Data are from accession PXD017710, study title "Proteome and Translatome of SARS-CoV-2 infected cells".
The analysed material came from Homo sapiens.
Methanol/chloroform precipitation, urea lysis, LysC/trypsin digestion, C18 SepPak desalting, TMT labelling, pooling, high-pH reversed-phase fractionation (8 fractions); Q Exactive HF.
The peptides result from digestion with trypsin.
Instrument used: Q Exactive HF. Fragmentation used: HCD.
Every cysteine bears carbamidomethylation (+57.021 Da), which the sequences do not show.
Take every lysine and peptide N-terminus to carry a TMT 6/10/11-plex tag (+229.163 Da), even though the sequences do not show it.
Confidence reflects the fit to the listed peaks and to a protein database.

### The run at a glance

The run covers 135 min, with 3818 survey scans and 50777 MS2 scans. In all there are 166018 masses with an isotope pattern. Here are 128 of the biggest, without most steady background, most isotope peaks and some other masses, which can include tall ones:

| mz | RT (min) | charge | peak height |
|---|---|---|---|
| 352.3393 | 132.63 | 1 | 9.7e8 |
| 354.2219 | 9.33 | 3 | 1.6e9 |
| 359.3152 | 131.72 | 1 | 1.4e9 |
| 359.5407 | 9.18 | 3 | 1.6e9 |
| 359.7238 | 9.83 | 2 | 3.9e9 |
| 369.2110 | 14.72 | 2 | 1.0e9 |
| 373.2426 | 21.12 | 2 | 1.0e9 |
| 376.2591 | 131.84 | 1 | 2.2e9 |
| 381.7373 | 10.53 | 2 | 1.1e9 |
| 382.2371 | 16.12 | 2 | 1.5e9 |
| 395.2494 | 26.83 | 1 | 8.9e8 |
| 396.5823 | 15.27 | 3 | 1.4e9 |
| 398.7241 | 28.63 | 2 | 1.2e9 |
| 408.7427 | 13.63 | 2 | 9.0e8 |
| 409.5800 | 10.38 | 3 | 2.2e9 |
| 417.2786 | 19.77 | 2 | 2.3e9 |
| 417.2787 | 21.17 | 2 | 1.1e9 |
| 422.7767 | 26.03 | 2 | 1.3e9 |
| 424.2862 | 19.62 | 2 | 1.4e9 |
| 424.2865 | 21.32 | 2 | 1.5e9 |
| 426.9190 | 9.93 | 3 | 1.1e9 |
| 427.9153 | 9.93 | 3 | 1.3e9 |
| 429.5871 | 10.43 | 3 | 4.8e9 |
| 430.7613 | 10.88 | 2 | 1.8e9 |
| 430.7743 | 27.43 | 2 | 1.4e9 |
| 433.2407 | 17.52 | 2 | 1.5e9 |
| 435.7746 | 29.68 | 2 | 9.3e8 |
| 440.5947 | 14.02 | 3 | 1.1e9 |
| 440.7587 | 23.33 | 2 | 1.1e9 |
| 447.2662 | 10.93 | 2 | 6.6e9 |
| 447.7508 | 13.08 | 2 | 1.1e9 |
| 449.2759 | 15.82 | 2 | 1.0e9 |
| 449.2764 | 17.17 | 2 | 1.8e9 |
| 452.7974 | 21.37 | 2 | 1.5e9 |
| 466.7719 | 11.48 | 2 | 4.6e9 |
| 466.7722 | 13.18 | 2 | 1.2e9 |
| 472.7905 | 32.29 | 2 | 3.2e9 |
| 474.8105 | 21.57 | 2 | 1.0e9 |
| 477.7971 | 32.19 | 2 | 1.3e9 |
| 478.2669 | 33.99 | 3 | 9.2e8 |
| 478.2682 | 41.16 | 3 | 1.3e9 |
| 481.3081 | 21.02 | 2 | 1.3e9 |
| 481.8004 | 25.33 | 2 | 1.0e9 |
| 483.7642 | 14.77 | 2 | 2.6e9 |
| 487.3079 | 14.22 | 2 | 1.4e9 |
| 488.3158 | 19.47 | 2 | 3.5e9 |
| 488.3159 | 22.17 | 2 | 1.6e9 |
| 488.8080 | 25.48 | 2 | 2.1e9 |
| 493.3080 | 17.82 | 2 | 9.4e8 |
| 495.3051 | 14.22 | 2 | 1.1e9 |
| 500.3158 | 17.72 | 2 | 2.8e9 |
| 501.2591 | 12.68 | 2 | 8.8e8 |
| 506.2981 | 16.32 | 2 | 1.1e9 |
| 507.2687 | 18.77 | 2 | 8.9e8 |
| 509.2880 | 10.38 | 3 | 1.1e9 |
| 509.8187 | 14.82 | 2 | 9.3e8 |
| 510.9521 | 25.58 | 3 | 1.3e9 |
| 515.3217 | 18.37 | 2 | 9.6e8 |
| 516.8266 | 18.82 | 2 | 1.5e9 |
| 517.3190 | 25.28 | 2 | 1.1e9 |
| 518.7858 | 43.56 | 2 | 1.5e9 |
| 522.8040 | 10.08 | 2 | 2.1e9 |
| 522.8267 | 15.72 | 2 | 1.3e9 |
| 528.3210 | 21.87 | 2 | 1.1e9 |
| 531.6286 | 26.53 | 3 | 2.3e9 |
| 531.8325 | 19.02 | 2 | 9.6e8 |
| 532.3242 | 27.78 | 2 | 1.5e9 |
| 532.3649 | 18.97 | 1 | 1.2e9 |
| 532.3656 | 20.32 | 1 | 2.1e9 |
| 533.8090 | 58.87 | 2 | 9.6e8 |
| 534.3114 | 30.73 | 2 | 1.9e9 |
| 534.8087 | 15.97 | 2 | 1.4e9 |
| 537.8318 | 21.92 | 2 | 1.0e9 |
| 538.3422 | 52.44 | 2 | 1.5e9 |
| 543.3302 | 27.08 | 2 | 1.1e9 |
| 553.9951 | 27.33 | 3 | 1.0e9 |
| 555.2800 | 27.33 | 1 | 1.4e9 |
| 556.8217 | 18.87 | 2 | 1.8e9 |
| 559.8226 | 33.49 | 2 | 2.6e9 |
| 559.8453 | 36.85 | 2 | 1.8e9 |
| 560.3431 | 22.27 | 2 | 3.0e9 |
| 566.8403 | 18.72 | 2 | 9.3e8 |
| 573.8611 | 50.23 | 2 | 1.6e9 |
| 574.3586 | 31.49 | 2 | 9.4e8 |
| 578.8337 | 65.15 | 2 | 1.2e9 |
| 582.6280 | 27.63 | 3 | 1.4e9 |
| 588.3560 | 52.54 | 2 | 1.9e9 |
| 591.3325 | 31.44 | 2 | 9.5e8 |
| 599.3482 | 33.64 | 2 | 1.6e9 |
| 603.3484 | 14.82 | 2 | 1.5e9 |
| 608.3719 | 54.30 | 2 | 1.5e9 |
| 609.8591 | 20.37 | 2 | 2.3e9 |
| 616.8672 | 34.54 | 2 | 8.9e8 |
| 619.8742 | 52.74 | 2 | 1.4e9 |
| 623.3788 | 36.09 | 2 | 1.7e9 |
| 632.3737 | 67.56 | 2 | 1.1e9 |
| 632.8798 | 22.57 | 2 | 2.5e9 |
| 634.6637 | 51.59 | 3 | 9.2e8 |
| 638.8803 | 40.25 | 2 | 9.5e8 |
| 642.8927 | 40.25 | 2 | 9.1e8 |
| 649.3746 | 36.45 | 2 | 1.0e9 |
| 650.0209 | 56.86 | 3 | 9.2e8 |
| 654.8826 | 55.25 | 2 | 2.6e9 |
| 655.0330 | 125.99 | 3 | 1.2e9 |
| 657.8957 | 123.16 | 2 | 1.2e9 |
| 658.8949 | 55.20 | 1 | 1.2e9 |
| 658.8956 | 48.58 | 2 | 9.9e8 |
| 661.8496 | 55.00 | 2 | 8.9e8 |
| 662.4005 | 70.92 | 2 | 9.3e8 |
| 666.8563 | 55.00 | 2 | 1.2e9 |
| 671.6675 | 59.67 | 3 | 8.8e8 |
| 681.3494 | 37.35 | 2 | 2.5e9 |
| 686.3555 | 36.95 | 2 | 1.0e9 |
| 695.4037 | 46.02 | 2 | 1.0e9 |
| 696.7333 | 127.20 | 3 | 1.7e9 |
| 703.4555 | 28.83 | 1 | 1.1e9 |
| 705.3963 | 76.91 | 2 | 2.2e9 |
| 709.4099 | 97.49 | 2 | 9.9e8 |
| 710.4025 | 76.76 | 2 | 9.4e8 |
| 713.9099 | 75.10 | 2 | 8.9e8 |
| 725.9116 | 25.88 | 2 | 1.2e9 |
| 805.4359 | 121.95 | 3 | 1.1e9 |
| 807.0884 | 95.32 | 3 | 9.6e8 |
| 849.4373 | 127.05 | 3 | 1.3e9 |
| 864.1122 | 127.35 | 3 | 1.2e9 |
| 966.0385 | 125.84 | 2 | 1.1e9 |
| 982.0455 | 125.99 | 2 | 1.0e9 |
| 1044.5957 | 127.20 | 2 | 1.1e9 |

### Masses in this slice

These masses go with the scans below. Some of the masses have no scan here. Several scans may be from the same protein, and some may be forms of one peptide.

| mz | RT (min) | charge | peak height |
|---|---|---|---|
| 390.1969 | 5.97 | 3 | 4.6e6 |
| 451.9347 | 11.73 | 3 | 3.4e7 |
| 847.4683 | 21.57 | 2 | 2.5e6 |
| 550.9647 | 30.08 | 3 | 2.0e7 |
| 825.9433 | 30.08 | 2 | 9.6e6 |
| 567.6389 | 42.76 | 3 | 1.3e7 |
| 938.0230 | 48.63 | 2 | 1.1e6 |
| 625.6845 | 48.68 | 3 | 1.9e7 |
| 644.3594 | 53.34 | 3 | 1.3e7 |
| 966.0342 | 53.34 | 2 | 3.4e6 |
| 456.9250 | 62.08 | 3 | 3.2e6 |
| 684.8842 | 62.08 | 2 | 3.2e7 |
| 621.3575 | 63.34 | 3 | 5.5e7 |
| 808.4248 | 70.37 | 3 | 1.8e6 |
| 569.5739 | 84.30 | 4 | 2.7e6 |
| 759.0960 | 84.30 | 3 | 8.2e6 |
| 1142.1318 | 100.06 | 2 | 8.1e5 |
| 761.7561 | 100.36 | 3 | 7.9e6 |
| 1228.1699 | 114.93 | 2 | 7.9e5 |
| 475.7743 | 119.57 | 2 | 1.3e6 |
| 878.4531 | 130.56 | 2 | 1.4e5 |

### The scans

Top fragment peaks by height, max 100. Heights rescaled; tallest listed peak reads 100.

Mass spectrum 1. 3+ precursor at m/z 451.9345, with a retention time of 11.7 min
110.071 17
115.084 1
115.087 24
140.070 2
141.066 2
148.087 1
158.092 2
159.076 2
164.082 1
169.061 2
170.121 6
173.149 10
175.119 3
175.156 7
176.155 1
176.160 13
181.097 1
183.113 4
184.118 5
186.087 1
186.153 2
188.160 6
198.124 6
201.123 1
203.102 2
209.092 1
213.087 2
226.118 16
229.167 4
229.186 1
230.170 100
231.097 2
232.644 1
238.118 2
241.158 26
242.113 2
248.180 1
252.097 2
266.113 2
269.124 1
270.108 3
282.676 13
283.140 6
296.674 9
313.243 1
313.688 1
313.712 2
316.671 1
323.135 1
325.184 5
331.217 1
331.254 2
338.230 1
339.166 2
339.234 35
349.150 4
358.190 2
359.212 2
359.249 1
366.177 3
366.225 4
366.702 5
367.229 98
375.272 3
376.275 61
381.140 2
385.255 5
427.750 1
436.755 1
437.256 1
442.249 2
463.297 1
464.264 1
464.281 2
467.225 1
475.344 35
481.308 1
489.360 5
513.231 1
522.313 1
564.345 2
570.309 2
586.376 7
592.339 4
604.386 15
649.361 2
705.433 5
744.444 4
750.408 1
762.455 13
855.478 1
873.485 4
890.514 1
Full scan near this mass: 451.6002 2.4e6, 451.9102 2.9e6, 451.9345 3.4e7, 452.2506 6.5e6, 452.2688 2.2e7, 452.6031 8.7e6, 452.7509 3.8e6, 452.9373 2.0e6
Matches:
1. HPQGTEVK (confidence 0.99)
From: Protein archease (ZBTB8OS, Q8IWT0)
Annotated peaks: 110.07 -> immonium H, 141.07 -> internal GT-18, 158.09 -> internal QG-28, 159.08 -> internal GT, 184.12 -> b(1)^2+, 186.09 -> internal QG, 198.12 -> internal PQ-28, 203.10 -> internal TE-28, 213.09 -> internal TE-18, 226.12 -> internal PQ, 230.17 -> cleaved tag, 231.10 -> internal TE, 232.64 -> b(2)^2+, 283.14 -> internal PQG, 296.67 -> b(3)^2+, 316.67 -> b(4)-17^2+, 325.18 -> b(4)^2+, 339.23 -> a(1), 359.25 -> y(1)-17, 366.70 -> b(5)-18^2+, 367.23 -> b(1), 376.28 -> y(1), 436.76 -> y(6)-18^2+, 437.26 -> y(6)-18^2+ M+1, 464.28 -> b(2), 475.34 -> y(2), 513.23 -> internal PQGTE, 564.35 -> a(3), 586.38 -> y(3)-18, 592.34 -> b(3), 604.39 -> y(3), 649.36 -> b(4), 705.43 -> y(4), 744.44 -> y(5)-18, 750.41 -> b(5), 762.46 -> y(5), 873.49 -> y(6)-17, 890.51 -> y(6)

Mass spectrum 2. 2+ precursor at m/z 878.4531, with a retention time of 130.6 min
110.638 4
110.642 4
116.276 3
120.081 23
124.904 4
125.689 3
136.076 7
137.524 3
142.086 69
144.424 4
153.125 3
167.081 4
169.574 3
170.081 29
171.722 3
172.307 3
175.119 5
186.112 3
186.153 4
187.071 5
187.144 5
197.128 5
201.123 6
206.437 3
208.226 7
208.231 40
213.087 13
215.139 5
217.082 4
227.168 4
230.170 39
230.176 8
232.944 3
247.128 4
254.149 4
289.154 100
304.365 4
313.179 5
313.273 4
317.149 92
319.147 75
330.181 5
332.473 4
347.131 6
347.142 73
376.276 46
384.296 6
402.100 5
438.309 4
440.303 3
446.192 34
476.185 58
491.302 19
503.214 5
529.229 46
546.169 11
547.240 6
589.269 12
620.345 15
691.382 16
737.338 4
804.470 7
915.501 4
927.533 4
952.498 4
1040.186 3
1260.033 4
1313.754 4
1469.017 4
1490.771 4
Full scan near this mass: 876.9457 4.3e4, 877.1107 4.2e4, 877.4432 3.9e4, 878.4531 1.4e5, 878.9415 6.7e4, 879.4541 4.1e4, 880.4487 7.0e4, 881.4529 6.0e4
Matches: no confident match

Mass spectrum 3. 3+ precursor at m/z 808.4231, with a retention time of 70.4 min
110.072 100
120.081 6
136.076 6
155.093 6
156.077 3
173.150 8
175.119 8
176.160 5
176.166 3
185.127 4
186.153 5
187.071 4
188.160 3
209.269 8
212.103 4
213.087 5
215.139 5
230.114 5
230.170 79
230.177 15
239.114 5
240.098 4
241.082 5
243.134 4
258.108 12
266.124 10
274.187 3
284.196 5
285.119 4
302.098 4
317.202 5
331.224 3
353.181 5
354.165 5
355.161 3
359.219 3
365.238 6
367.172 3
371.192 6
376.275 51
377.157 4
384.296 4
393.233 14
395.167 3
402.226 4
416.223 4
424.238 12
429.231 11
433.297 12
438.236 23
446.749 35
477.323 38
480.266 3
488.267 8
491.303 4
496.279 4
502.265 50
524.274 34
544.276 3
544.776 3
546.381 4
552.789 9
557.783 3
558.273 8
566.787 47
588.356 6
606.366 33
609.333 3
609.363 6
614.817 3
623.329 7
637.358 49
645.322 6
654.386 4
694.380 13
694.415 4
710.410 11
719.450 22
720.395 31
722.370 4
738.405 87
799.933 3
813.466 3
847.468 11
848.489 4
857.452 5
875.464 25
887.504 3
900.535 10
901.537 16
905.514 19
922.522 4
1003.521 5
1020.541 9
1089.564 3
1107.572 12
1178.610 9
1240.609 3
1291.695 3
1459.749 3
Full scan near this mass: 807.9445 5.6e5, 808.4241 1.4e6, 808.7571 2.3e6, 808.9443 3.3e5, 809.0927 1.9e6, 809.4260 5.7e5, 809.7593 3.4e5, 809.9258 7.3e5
Matches:
1. YMLTHQELASDGEIETK (confidence 0.99)
From: Kinesin-like protein KIF23 (KIF23, Q02241)
Annotated peaks: 110.07 -> immonium H, 136.08 -> immonium Y, 185.13 -> internal LA, 187.07 -> internal GE, 215.14 -> internal LT, 230.11 -> internal QE-28, 230.17 -> cleaved tag, 239.11 -> internal TH, 240.10 -> internal QE-18, 243.13 -> internal EL, 258.11 -> internal QE, 266.12 -> internal HQ, 302.10 -> internal DGE, 353.18 -> internal QEL-18, 365.24 -> a(1), 367.17 -> internal THQ, 371.19 -> internal QEL, 376.28 -> y(1), 377.16 -> internal HQE-18, 393.23 -> b(1), 395.17 -> internal HQE, 429.23 -> b(5)-18^2+, 438.24 -> b(5)^2+, 477.32 -> y(2), 496.28 -> a(2), 502.27 -> b(6)^2+, 524.27 -> b(2), 557.78 -> b(7)-18^2+, 558.27 -> b(7)-17^2+, 566.79 -> b(7)^2+, 588.36 -> y(3)-18, 606.37 -> y(3), 609.36 -> a(3), 614.82 -> b(8)-17^2+, 623.33 -> b(8)^2+, 637.36 -> b(3), 710.41 -> a(4), 719.45 -> y(4), 720.40 -> b(4)-18, 738.41 -> b(4), 847.47 -> a(5), 848.49 -> y(5), 857.45 -> b(5)-18, 875.46 -> b(5), 887.50 -> y(6)-18, 905.51 -> y(6), 1003.52 -> b(6), 1020.54 -> y(7), 1089.56 -> y(8)-18, 1107.57 -> y(8), 1178.61 -> y(9), 1291.70 -> y(10)

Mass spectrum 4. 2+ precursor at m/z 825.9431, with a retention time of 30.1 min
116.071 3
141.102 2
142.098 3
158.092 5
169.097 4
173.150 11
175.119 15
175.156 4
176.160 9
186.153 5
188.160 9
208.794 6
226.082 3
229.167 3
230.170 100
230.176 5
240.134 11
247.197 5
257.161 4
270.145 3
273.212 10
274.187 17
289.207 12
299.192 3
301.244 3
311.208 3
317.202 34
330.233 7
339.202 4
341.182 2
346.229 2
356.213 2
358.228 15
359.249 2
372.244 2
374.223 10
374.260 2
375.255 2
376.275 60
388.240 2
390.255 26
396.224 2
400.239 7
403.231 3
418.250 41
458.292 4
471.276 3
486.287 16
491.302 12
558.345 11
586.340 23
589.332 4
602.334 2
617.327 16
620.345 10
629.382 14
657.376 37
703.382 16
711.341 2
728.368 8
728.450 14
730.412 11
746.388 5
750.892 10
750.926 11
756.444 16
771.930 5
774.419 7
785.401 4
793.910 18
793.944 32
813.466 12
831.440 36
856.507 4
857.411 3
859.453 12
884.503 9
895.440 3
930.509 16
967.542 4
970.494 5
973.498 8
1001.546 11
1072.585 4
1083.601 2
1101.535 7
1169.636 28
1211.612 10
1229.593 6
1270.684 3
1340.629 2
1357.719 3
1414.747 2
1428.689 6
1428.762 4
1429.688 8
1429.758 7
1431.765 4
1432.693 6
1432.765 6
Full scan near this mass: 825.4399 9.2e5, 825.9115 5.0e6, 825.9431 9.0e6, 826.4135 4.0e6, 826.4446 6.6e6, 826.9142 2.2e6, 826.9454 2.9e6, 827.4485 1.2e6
Matches:
1. STPAAVGAM[Oxidation]EDK (confidence 0.99)
From: Testin (TES, Q9UGI8)
Annotated peaks: 230.17 -> cleaved tag, 240.13 -> internal PAA, 270.15 -> internal TPA, 289.21 -> a(1), 317.20 -> b(1), 339.20 -> internal PAAV, 341.18 -> internal TPAA, 359.25 -> y(1)-17, 376.28 -> y(1), 390.26 -> a(2), 396.22 -> internal PAAVG, 400.24 -> b(2)-18, 418.25 -> b(2), 491.30 -> y(2), 558.35 -> a(4), 586.34 -> b(4), 602.33 -> y(3)-18, 620.35 -> y(3), 629.38 -> a(5), 657.38 -> b(5), 703.38 -> y(4)-64, 728.45 -> a(6), 756.44 -> b(6), 774.42 -> y(5)-64, 793.94 -> p-64^2+, 813.47 -> b(7), 831.44 -> y(6)-64, 856.51 -> a(8), 884.50 -> b(8), 895.44 -> y(6), 930.51 -> y(7)-64, 967.54 -> b(9)-64, 1001.55 -> y(8)-64, 1072.59 -> y(9)-64, 1169.64 -> y(10)-64, 1211.61 -> b(11)-64, 1270.68 -> y(11)-64
Probable co-eluting peptide: QQMLENQM[Oxidation]EVR/2 at m/z 825.91, with 175.12 -> y(1), 274.19 -> y(2), 403.23 -> y(3), 486.29 -> b(2), 617.33 -> b(3), 730.41 -> b(4), 859.45 -> b(5), 973.50 -> b(6)

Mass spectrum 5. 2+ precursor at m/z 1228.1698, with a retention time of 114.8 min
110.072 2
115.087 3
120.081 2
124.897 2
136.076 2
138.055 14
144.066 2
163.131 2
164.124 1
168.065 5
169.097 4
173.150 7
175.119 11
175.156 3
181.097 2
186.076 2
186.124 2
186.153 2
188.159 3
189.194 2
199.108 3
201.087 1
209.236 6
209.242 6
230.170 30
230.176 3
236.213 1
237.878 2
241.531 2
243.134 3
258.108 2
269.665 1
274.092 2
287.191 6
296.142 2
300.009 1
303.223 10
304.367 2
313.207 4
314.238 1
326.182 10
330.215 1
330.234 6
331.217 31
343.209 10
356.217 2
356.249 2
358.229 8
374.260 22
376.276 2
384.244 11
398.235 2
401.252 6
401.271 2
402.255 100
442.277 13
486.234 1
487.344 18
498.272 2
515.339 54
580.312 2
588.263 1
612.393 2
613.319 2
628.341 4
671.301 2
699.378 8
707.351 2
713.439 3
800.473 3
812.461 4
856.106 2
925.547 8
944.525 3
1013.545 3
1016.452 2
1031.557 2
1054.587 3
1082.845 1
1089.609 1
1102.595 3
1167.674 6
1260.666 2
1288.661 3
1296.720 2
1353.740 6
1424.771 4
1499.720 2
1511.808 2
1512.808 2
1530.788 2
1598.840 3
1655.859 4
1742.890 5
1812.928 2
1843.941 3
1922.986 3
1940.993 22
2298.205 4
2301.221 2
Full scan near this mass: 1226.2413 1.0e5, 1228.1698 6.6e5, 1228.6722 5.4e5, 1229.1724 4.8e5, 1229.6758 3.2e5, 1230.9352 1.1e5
Matches:
1. TALPTSGSSAGELELLAGEVPAR (confidence 0.99)
From: Epsin-1 (EPN1, Q9Y6I3)
Annotated peaks: 169.10 -> internal PA, 175.12 -> y(1), 181.10 -> internal PT-18, 199.11 -> internal PT, 230.17 -> cleaved tag, 243.13 -> internal EL, 258.11 -> internal AGE, 303.22 -> a(1), 326.18 -> y(3)-17, 331.22 -> b(1), 343.21 -> y(3), 356.22 -> internal LEL, 374.26 -> a(2), 384.24 -> b(2)-18, 402.26 -> b(2), 442.28 -> y(4), 487.34 -> a(3), 515.34 -> b(3), 612.39 -> b(4), 628.34 -> y(6), 699.38 -> y(7), 713.44 -> b(5), 800.47 -> b(6), 812.46 -> y(8), 925.55 -> y(9), 944.53 -> b(8), 1013.55 -> b(9)-18, 1031.56 -> b(9), 1054.59 -> y(10), 1102.60 -> b(10), 1167.67 -> y(11), 1260.67 -> a(12), 1288.66 -> b(12), 1296.72 -> y(12), 1353.74 -> y(13), 1424.77 -> y(14), 1511.81 -> y(15), 1512.81 -> y(15) M+1, 1530.79 -> b(14), 1598.84 -> y(16), 1655.86 -> y(17), 1742.89 -> y(18), 1843.94 -> y(19), 1922.99 -> y(20)-18, 1940.99 -> y(20)

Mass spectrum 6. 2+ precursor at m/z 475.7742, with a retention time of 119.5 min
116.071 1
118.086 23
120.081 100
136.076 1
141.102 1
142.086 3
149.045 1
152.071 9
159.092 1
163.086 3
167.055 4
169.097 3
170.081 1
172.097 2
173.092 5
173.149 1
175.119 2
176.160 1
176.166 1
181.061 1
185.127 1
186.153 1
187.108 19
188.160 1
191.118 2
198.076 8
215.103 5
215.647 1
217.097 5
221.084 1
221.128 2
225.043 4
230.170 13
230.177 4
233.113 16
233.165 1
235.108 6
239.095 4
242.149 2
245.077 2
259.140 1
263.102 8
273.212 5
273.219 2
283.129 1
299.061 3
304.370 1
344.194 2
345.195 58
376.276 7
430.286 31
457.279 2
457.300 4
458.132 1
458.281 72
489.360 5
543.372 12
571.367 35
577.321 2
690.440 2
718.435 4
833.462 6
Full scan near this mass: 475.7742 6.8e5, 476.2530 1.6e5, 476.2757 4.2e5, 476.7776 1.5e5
Matches: none found

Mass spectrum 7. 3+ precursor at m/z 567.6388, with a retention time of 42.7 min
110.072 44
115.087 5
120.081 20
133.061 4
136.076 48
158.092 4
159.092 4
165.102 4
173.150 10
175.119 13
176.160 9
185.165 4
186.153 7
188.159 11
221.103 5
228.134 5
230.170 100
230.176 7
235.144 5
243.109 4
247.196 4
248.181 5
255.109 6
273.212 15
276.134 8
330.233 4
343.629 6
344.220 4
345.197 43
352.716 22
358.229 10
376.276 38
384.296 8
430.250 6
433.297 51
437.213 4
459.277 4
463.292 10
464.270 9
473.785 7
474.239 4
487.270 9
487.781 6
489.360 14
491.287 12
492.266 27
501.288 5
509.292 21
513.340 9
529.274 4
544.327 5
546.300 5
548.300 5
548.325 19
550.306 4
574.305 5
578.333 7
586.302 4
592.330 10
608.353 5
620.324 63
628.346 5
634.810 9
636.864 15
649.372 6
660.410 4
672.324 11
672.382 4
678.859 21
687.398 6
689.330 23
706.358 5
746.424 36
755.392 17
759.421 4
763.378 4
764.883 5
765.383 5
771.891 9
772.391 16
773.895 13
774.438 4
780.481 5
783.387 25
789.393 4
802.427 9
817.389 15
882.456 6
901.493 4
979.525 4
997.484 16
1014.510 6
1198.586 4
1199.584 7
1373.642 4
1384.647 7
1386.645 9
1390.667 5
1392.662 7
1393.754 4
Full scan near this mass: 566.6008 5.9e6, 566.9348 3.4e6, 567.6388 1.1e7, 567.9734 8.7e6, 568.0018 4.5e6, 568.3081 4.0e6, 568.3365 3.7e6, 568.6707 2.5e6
Matches:
1. DFQYVDRDGK (confidence 0.99)
From: Epsin-1 (EPN1, Q9Y6I3)
Annotated peaks: 120.08 -> immonium F, 136.08 -> immonium Y, 230.17 -> cleaved tag, 345.20 -> b(1), 352.72 -> y(4)^2+, 376.28 -> y(1), 433.30 -> y(2), 464.27 -> a(2), 492.27 -> b(2), 548.33 -> y(3), 592.33 -> a(3), 620.32 -> b(3), 634.81 -> b(8)^2+, 678.86 -> y(9)^2+, 687.40 -> y(4)-17, 755.39 -> a(4), 765.38 -> b(4)-18, 783.39 -> b(4), 802.43 -> y(5)-17, 882.46 -> b(5), 901.49 -> y(6)-17, 997.48 -> b(6)

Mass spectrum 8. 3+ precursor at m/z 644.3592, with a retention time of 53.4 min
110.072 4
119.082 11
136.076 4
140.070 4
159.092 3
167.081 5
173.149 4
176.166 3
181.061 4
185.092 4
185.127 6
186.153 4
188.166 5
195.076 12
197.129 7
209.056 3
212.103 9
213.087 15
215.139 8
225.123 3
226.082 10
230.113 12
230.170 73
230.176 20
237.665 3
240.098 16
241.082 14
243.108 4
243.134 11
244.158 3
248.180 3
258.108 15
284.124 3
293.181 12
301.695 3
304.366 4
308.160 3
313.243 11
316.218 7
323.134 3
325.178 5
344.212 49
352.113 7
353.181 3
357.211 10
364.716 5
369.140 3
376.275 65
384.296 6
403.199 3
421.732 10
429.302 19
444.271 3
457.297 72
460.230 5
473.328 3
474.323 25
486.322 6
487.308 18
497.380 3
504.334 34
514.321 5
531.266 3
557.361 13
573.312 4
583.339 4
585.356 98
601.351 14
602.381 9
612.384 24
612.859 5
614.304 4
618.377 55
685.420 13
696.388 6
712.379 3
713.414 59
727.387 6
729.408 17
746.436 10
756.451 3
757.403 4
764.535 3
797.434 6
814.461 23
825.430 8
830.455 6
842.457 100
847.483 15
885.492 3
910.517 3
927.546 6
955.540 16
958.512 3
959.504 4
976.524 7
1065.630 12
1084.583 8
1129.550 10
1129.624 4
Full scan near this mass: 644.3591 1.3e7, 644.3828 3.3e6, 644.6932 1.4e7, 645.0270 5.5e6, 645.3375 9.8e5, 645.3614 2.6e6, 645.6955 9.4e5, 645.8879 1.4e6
Matches:
1. NLQQELETQNQK (confidence 0.99)
From: Kinesin-like protein KIF23 (KIF23, Q02241)
Annotated peaks: 212.10 -> internal TQ-18, 215.14 -> internal EL-28, 225.12 -> internal EL-18, 230.11 -> internal TQ, 230.17 -> cleaved tag, 240.10 -> internal QE-18, 243.11 -> internal QN, 243.13 -> internal EL, 244.16 -> y(2)-17^2+, 258.11 -> internal QE, 316.22 -> a(1), 344.21 -> b(1), 376.28 -> y(1), 429.30 -> a(2), 457.30 -> b(2), 486.32 -> y(2)-18, 487.31 -> y(2)-17, 504.33 -> y(2), 557.36 -> a(3), 585.36 -> b(3), 601.35 -> y(3)-17, 618.38 -> y(3), 685.42 -> a(4), 696.39 -> b(4)-17, 713.41 -> b(4), 729.41 -> y(4)-17, 746.44 -> y(4), 814.46 -> a(5), 825.43 -> b(5)-17, 830.46 -> y(5)-17, 842.46 -> b(5), 847.48 -> y(5), 927.55 -> a(6), 955.54 -> b(6), 958.51 -> y(6)-18, 959.50 -> y(6)-17, 976.52 -> y(6), 1084.58 -> b(7)

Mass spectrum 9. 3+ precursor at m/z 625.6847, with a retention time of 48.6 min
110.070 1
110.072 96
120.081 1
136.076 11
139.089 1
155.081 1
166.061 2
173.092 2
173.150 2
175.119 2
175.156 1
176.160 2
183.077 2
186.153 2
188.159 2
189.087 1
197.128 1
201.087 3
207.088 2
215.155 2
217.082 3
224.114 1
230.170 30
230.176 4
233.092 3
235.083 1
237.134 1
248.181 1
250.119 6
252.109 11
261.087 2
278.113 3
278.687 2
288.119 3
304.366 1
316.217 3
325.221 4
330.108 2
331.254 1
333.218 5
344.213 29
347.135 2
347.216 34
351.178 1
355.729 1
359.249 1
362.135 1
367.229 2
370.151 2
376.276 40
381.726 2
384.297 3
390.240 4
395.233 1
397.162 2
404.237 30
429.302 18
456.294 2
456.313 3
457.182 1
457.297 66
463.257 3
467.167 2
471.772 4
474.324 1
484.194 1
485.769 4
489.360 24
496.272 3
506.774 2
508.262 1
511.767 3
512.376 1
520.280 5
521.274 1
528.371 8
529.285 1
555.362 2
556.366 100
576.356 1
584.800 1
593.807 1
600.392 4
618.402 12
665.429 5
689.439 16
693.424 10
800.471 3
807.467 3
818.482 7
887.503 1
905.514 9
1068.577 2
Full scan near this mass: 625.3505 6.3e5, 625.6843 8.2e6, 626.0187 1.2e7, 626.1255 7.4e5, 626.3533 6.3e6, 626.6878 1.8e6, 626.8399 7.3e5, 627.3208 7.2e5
Matches:
1. NIVHNYSEAEIK (confidence 0.99)
From: Epsin-1 (EPN1, Q9Y6I3) (or a close relative)
Annotated peaks: 110.07 -> immonium H, 136.08 -> immonium Y, 173.09 -> internal EA-28, 183.08 -> internal EA-18, 189.09 -> internal SE-28, 201.09 -> internal EA, 217.08 -> internal SE, 224.11 -> internal HN-28, 230.17 -> cleaved tag, 237.13 -> internal VH, 250.12 -> internal NY-28, 252.11 -> internal HN, 278.11 -> internal NY, 288.12 -> internal SEA, 316.22 -> a(1), 344.21 -> b(1), 347.22 -> b(4)^2+, 351.18 -> internal VHN, 359.25 -> y(1)-17, 376.28 -> y(1), 395.23 -> b(5)-18^2+, 404.24 -> b(5)^2+, 429.30 -> a(2), 457.30 -> b(2), 485.77 -> b(6)^2+, 489.36 -> y(2), 520.28 -> b(7)-18^2+, 528.37 -> a(3), 529.29 -> b(7)^2+, 556.37 -> b(3), 584.80 -> b(8)-18^2+, 593.81 -> b(8)^2+, 600.39 -> y(3)-18, 618.40 -> y(3), 665.43 -> a(4), 689.44 -> y(4), 693.42 -> b(4), 800.47 -> y(5)-18, 807.47 -> b(5), 818.48 -> y(5), 887.50 -> y(6)-18, 905.51 -> y(6), 1068.58 -> y(7)

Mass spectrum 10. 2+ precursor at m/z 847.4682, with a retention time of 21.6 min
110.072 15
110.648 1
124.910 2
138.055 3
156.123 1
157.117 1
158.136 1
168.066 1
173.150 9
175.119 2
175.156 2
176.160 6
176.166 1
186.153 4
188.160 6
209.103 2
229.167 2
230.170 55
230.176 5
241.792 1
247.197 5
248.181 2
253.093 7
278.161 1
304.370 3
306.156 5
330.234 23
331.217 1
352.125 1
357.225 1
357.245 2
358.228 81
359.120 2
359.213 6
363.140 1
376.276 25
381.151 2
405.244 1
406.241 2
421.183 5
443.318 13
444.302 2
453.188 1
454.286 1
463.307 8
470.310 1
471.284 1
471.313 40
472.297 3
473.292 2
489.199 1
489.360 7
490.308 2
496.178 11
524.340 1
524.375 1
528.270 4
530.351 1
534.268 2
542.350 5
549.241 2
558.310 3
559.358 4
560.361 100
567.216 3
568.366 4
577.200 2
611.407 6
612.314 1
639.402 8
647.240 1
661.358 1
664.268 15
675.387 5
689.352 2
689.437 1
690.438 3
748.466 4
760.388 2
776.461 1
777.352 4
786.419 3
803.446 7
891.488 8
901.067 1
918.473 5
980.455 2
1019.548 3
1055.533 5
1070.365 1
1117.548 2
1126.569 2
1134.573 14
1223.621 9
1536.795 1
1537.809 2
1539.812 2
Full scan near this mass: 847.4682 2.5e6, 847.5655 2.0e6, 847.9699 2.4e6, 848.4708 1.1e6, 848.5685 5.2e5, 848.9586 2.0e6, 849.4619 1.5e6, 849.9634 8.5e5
Matches:
1. QLPAHDQDPSK (confidence 0.99)
From: Testin (TES, Q9UGI8)
Annotated peaks: 110.07 -> immonium H, 209.10 -> internal AH, 230.17 -> cleaved tag, 253.09 -> internal HD, 306.16 -> internal PAH, 330.23 -> a(1), 358.23 -> b(1), 359.12 -> internal DQD, 376.28 -> y(1), 381.15 -> internal HDQ, 421.18 -> internal PAHD, 443.32 -> a(2), 454.29 -> b(2)-17, 463.31 -> y(2), 471.31 -> b(2), 496.18 -> internal HDQD, 528.27 -> y(7)^2+, 542.35 -> y(3)-18, 549.24 -> internal PAHDQ, 560.36 -> y(3), 568.37 -> b(3), 611.41 -> a(4), 612.31 -> y(9)^2+, 639.40 -> b(4), 664.27 -> internal PAHDQD, 675.39 -> y(4), 748.47 -> a(5), 776.46 -> b(5), 786.42 -> y(5)-17, 803.45 -> y(5), 891.49 -> b(6), 918.47 -> y(6), 1019.55 -> b(7), 1055.53 -> y(7), 1117.55 -> b(8)-17, 1126.57 -> y(8), 1134.57 -> b(8), 1223.62 -> y(9)

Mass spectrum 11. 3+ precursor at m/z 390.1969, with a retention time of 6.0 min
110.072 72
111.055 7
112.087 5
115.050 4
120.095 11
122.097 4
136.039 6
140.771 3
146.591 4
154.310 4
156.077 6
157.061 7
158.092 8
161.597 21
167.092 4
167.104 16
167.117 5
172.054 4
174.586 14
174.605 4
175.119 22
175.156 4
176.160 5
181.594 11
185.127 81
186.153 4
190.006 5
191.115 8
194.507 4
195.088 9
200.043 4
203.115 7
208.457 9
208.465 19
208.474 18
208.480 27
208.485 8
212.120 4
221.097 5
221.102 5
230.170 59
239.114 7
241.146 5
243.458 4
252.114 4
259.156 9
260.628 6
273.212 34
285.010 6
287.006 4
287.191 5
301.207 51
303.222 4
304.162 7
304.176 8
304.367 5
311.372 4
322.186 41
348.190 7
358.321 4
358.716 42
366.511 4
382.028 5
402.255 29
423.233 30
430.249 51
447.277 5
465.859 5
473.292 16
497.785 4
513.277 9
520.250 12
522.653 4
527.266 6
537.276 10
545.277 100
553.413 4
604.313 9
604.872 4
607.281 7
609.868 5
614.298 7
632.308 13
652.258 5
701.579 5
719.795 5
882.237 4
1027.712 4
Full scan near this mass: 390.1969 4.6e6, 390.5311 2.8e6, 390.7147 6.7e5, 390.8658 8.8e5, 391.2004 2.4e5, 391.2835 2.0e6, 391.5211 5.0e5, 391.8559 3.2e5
Matches: not identified

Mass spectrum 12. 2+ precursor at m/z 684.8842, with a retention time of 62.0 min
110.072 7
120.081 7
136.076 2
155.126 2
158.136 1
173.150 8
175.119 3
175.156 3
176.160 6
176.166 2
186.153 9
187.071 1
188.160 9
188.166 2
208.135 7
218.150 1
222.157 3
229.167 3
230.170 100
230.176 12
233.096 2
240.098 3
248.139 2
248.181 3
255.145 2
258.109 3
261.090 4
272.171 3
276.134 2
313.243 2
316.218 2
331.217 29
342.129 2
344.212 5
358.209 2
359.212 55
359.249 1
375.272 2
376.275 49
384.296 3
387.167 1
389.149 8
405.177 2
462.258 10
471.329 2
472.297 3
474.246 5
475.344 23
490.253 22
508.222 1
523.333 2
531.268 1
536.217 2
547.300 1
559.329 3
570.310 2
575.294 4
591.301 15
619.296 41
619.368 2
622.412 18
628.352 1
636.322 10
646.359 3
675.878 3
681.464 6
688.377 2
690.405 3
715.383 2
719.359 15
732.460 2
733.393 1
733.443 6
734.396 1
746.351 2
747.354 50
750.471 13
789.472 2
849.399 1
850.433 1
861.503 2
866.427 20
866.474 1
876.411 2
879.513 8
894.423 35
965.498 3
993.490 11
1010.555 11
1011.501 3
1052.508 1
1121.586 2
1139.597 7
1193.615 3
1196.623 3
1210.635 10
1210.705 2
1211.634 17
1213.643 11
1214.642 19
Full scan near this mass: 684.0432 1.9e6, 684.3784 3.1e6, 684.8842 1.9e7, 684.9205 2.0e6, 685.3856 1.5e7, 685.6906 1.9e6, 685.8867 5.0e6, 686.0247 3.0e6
Matches:
1. EMEQFVK (confidence 0.99)
From: Testin (TES, Q9UGI8)
Annotated peaks: 120.08 -> immonium F, 230.17 -> cleaved tag, 233.10 -> internal ME-28, 240.10 -> internal EQ-18, 248.14 -> internal QF-28, 258.11 -> internal EQ, 261.09 -> internal ME, 276.13 -> internal QF, 331.22 -> a(1), 359.21 -> b(1), 359.25 -> y(1)-17, 376.28 -> y(1), 387.17 -> internal EQF-18, 389.15 -> internal MEQ, 405.18 -> internal EQF, 462.26 -> a(2), 475.34 -> y(2), 490.25 -> b(2), 536.22 -> internal MEQF, 591.30 -> a(3), 619.30 -> b(3), 622.41 -> y(3), 675.88 -> p-18^2+, 719.36 -> a(4), 732.46 -> y(4)-18, 733.44 -> y(4)-17, 747.35 -> b(4), 750.47 -> y(4), 861.50 -> y(5)-18, 866.43 -> a(5), 876.41 -> b(5)-18, 879.51 -> y(5), 894.42 -> b(5), 965.50 -> a(6), 993.49 -> b(6), 1010.56 -> y(6)

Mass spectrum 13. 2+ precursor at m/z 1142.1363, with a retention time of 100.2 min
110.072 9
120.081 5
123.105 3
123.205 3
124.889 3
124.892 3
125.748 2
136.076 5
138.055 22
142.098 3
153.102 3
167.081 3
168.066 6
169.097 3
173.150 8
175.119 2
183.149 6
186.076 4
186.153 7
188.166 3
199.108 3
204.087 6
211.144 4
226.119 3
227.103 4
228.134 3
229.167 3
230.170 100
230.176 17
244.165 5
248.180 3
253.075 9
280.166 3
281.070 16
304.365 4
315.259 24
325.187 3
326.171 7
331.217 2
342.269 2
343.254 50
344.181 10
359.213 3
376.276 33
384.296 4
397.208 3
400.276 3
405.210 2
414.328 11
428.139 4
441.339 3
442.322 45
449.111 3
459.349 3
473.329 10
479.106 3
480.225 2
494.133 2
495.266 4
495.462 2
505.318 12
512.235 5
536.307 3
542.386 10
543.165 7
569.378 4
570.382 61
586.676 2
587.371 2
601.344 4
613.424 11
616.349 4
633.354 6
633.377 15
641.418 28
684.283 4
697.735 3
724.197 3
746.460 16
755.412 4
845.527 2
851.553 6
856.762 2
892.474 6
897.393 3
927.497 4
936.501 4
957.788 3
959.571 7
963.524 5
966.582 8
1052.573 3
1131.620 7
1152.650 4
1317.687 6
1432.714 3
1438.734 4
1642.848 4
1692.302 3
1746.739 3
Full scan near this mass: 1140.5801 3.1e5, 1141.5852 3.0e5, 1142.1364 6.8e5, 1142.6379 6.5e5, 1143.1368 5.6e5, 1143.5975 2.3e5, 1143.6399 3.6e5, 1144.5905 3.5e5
Matches:
1. LVQAPLDADGDNVLQEK (confidence 0.99)
From: Kinesin-like protein KIF23 (KIF23, Q02241)
Annotated peaks: 169.10 -> internal AP, 183.15 -> internal PL-28, 211.14 -> internal PL, 228.13 -> internal VQ, 230.17 -> cleaved tag, 315.26 -> a(1), 326.17 -> internal PLD, 343.25 -> b(1), 376.28 -> y(1), 397.21 -> internal APLD, 414.33 -> a(2), 442.32 -> b(2), 505.32 -> y(2), 512.24 -> internal PLDAD, 542.39 -> a(3), 570.38 -> b(3), 613.42 -> a(4), 616.35 -> y(3)-17, 633.38 -> y(3), 641.42 -> b(4), 746.46 -> y(4), 845.53 -> y(5), 851.55 -> b(6), 959.57 -> y(6), 966.58 -> b(7), 1131.62 -> y(8), 1152.65 -> b(9), 1317.69 -> y(10), 1432.71 -> y(11), 1438.73 -> b(12), 1642.85 -> y(13)

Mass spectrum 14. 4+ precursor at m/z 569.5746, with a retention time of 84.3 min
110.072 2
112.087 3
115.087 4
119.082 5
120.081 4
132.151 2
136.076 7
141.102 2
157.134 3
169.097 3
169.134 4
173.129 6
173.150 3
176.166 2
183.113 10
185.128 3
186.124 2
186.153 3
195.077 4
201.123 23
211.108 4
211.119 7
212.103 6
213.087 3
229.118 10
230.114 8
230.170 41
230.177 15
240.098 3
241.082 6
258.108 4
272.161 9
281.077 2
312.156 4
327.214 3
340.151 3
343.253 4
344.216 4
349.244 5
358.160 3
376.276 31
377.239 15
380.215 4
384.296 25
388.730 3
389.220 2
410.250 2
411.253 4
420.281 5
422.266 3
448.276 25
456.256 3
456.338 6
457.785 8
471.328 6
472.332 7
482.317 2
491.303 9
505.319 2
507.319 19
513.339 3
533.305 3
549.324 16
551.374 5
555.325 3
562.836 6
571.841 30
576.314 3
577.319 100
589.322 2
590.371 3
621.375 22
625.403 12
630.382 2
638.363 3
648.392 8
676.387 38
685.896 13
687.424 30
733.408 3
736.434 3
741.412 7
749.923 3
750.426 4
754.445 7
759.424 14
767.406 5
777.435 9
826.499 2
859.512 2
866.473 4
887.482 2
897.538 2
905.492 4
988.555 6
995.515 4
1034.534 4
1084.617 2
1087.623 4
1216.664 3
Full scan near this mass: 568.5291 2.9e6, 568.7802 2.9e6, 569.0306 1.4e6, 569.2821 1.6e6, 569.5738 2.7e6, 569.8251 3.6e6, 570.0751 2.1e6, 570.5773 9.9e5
Matches:
1. FAEVTQEVEVARPVDK (confidence 0.99)
From: Kinesin-like protein KIF23 (KIF23, Q02241)
Annotated peaks: 112.09 -> immonium R-17, 120.08 -> immonium F, 173.13 -> internal VT-28, 183.11 -> internal VT-18, 201.12 -> internal VT, 211.11 -> internal EV-18, 212.10 -> internal TQ-18, 229.12 -> internal EV, 230.11 -> internal TQ, 230.17 -> cleaved tag, 240.10 -> internal QE-18, 258.11 -> internal QE, 312.16 -> internal PVD, 327.21 -> internal VAR, 340.15 -> internal EVE-18, 344.22 -> y(4)^2+, 349.24 -> a(1), 358.16 -> internal EVE, 376.28 -> y(1), 377.24 -> b(1), 420.28 -> a(2), 422.27 -> y(5)^2+, 448.28 -> b(2), 456.26 -> internal EVAR, 457.79 -> y(6)^2+, 491.30 -> y(2), 507.32 -> y(7)^2+, 549.32 -> a(3), 562.84 -> y(8)-18^2+, 571.84 -> y(8)^2+, 577.32 -> b(3), 590.37 -> y(3), 621.38 -> y(9)^2+, 648.39 -> a(4), 676.39 -> b(4), 685.90 -> y(10)^2+, 687.42 -> y(4), 741.41 -> y(11)-17^2+, 749.92 -> y(11)^2+, 750.43 -> y(11)^2+ M+1, 759.42 -> b(5)-18, 777.44 -> b(5), 826.50 -> y(5)-17, 887.48 -> b(6)-18, 897.54 -> y(6)-17, 905.49 -> b(6), 1034.53 -> b(7)

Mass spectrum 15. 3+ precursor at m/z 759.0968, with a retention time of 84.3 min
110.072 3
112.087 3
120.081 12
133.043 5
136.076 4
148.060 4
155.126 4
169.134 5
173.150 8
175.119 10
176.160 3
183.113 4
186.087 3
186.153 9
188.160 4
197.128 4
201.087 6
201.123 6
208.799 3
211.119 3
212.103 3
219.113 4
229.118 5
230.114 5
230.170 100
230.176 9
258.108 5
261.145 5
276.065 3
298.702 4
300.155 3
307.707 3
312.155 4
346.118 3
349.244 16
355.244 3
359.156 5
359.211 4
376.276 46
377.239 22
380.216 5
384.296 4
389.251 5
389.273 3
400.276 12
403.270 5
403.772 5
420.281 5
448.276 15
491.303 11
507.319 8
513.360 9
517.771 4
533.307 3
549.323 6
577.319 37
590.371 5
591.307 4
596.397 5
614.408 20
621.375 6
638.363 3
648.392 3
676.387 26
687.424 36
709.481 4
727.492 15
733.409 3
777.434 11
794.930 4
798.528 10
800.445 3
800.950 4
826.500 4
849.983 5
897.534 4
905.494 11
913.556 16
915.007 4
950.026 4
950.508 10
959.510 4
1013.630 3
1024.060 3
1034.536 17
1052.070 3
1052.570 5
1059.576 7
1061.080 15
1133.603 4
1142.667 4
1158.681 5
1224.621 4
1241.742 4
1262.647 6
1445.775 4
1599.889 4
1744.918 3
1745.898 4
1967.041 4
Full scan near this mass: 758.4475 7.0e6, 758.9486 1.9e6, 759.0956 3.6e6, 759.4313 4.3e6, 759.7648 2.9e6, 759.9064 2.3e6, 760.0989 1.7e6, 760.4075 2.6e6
Same neutral mass as scan 14, in a different charge state and at about the same time. Shared peaks include scan 14's b(6), b(7), y(1), y(2), y(3), y(4), y(7)^2+ and y(9)^2+.
Matches:
1. FAEVTQEVEVARPVDK (confidence 0.99)
From: Kinesin-like protein KIF23 (KIF23, Q02241)
Annotated peaks: 112.09 -> immonium R-17, 120.08 -> immonium F, 169.13 -> internal PV-28, 183.11 -> internal VT-18, 197.13 -> internal PV, 201.09 -> internal AE, 201.12 -> internal VT, 212.10 -> internal TQ-18, 229.12 -> internal EV, 230.11 -> internal TQ, 230.17 -> cleaved tag, 258.11 -> internal QE, 300.16 -> internal AEV, 312.16 -> internal PVD, 349.24 -> a(1), 359.16 -> internal TQE, 376.28 -> y(1), 377.24 -> b(1), 420.28 -> a(2), 448.28 -> b(2), 491.30 -> y(2), 507.32 -> y(7)^2+, 549.32 -> a(3), 577.32 -> b(3), 590.37 -> y(3), 621.38 -> y(9)^2+, 648.39 -> a(4), 676.39 -> b(4), 687.42 -> y(4), 777.43 -> b(5), 794.93 -> b(12)^2+, 800.45 -> y(12)^2+, 800.95 -> y(12)^2+ M+1, 826.50 -> y(5)-17, 849.98 -> y(13)^2+, 897.53 -> y(6)-17, 905.49 -> b(6), 950.03 -> y(15)^2+, 950.51 -> b(15)^2+, 1013.63 -> y(7), 1034.54 -> b(7), 1133.60 -> b(8), 1142.67 -> y(8), 1241.74 -> y(9), 1262.65 -> b(9), 1599.89 -> y(12)

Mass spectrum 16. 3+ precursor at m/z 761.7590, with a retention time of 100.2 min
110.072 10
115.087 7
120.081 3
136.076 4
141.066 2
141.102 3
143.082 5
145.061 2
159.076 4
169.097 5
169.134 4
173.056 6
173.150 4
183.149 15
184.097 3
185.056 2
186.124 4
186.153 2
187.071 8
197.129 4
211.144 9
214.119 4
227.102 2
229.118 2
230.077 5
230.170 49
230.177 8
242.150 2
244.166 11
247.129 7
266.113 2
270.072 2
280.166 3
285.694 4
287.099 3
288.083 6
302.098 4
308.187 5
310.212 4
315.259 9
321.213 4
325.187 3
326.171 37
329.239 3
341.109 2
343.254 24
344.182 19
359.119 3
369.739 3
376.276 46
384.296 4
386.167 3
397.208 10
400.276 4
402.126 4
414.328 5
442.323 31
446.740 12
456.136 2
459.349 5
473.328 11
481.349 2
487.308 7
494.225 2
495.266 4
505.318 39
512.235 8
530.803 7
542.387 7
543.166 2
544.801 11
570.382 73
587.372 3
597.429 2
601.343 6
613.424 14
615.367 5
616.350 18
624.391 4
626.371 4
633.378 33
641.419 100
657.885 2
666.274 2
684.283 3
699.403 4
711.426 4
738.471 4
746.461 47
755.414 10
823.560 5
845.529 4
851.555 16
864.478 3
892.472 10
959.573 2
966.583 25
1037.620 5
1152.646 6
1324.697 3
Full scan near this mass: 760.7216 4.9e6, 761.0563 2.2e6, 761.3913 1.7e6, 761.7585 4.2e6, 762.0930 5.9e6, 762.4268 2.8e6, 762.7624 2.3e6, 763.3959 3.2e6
Same neutral mass as scan 13, in a different charge state and at about the same time. Recurring here: scan 13's b(7), b(9), y(1), y(2), y(3), y(4), y(5) and y(6).
Matches:
1. LVQAPLDADGDNVLQEK (confidence 0.99)
From: Kinesin-like protein KIF23 (KIF23, Q02241)
Annotated peaks: 141.10 -> internal AP-28, 145.06 -> internal DG-28, 159.08 -> internal DA-28, 169.10 -> internal AP, 173.06 -> internal DG, 183.15 -> internal PL-28, 186.12 -> internal NV-28, 187.07 -> internal DA, 211.14 -> internal PL, 214.12 -> internal NV, 229.12 -> internal LD, 230.08 -> internal DN, 230.17 -> cleaved tag, 242.15 -> internal LQ, 287.10 -> internal GDN, 288.08 -> internal DGD, 302.10 -> internal DAD, 308.19 -> y(3)-18^2+, 315.26 -> a(1), 326.17 -> internal PLD, 343.25 -> b(1), 359.12 -> internal DADG, 376.28 -> y(1), 386.17 -> internal GDNV, 397.21 -> internal APLD, 402.13 -> internal DGDN, 414.33 -> a(2), 442.32 -> b(2), 487.31 -> y(2)-18, 505.32 -> y(2), 512.24 -> internal PLDAD, 542.39 -> a(3), 570.38 -> b(3), 613.42 -> a(4), 615.37 -> y(3)-18, 616.35 -> y(3)-17, 624.39 -> b(4)-17, 633.38 -> y(3), 641.42 -> b(4), 738.47 -> b(5), 746.46 -> y(4), 823.56 -> a(6), 845.53 -> y(5), 851.56 -> b(6), 959.57 -> y(6), 966.58 -> b(7), 1037.62 -> b(8), 1152.65 -> b(9), 1324.70 -> b(11)

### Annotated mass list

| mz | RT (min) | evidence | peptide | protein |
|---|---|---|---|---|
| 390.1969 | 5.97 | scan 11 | unknown | - |
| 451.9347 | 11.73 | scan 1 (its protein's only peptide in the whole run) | HPQGTEVK | ZBTB8OS (rests on one peptide) |
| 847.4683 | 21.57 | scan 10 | QLPAHDQDPSK | TES |
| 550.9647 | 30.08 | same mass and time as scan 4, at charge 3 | STPAAVGAM[Oxidation]EDK | TES |
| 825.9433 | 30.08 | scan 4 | STPAAVGAM[Oxidation]EDK | TES |
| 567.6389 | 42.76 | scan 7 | DFQYVDRDGK | EPN1 |
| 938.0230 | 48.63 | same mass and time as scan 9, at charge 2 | NIVHNYSEAEIK | EPN1 (or a close relative) |
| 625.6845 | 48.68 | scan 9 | NIVHNYSEAEIK | EPN1 (or a close relative) |
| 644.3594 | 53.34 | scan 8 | NLQQELETQNQK | KIF23 |
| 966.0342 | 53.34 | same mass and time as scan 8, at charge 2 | NLQQELETQNQK | KIF23 |
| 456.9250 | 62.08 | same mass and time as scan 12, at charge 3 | EMEQFVK | TES |
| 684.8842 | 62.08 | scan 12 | EMEQFVK | TES |
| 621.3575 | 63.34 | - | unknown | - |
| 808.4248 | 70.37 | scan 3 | YMLTHQELASDGEIETK | KIF23 |
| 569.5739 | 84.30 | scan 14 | FAEVTQEVEVARPVDK | KIF23 |
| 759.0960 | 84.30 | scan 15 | FAEVTQEVEVARPVDK | KIF23 |
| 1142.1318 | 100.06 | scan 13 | LVQAPLDADGDNVLQEK | KIF23 |
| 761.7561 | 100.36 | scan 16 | LVQAPLDADGDNVLQEK | KIF23 |
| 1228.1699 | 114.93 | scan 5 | TALPTSGSSAGELELLAGEVPAR | EPN1 |
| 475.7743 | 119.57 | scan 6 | unknown | - |
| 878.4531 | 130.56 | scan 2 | unknown | - |

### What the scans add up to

- Scans 3, 8, 13, 14, 15 and 16: 4 peptides of Kinesin-like protein KIF23 (KIF23, Q02241). These scans cover residues 309-325, 429-444, 588-599 and 858-874 of its 960 residues.
- Scans 4, 10 and 12: 3 peptides of Testin (TES, Q9UGI8). These scans cover residues 153-163, 174-180 and 214-225 of its 421 residues.
- Scans 5, 7 and 9: 3 peptides of Epsin-1 (EPN1, Q9Y6I3). These scans cover residues 12-23, 108-117 and 412-434 of its 576 residues. 1 of the peptides could also come from a close relative.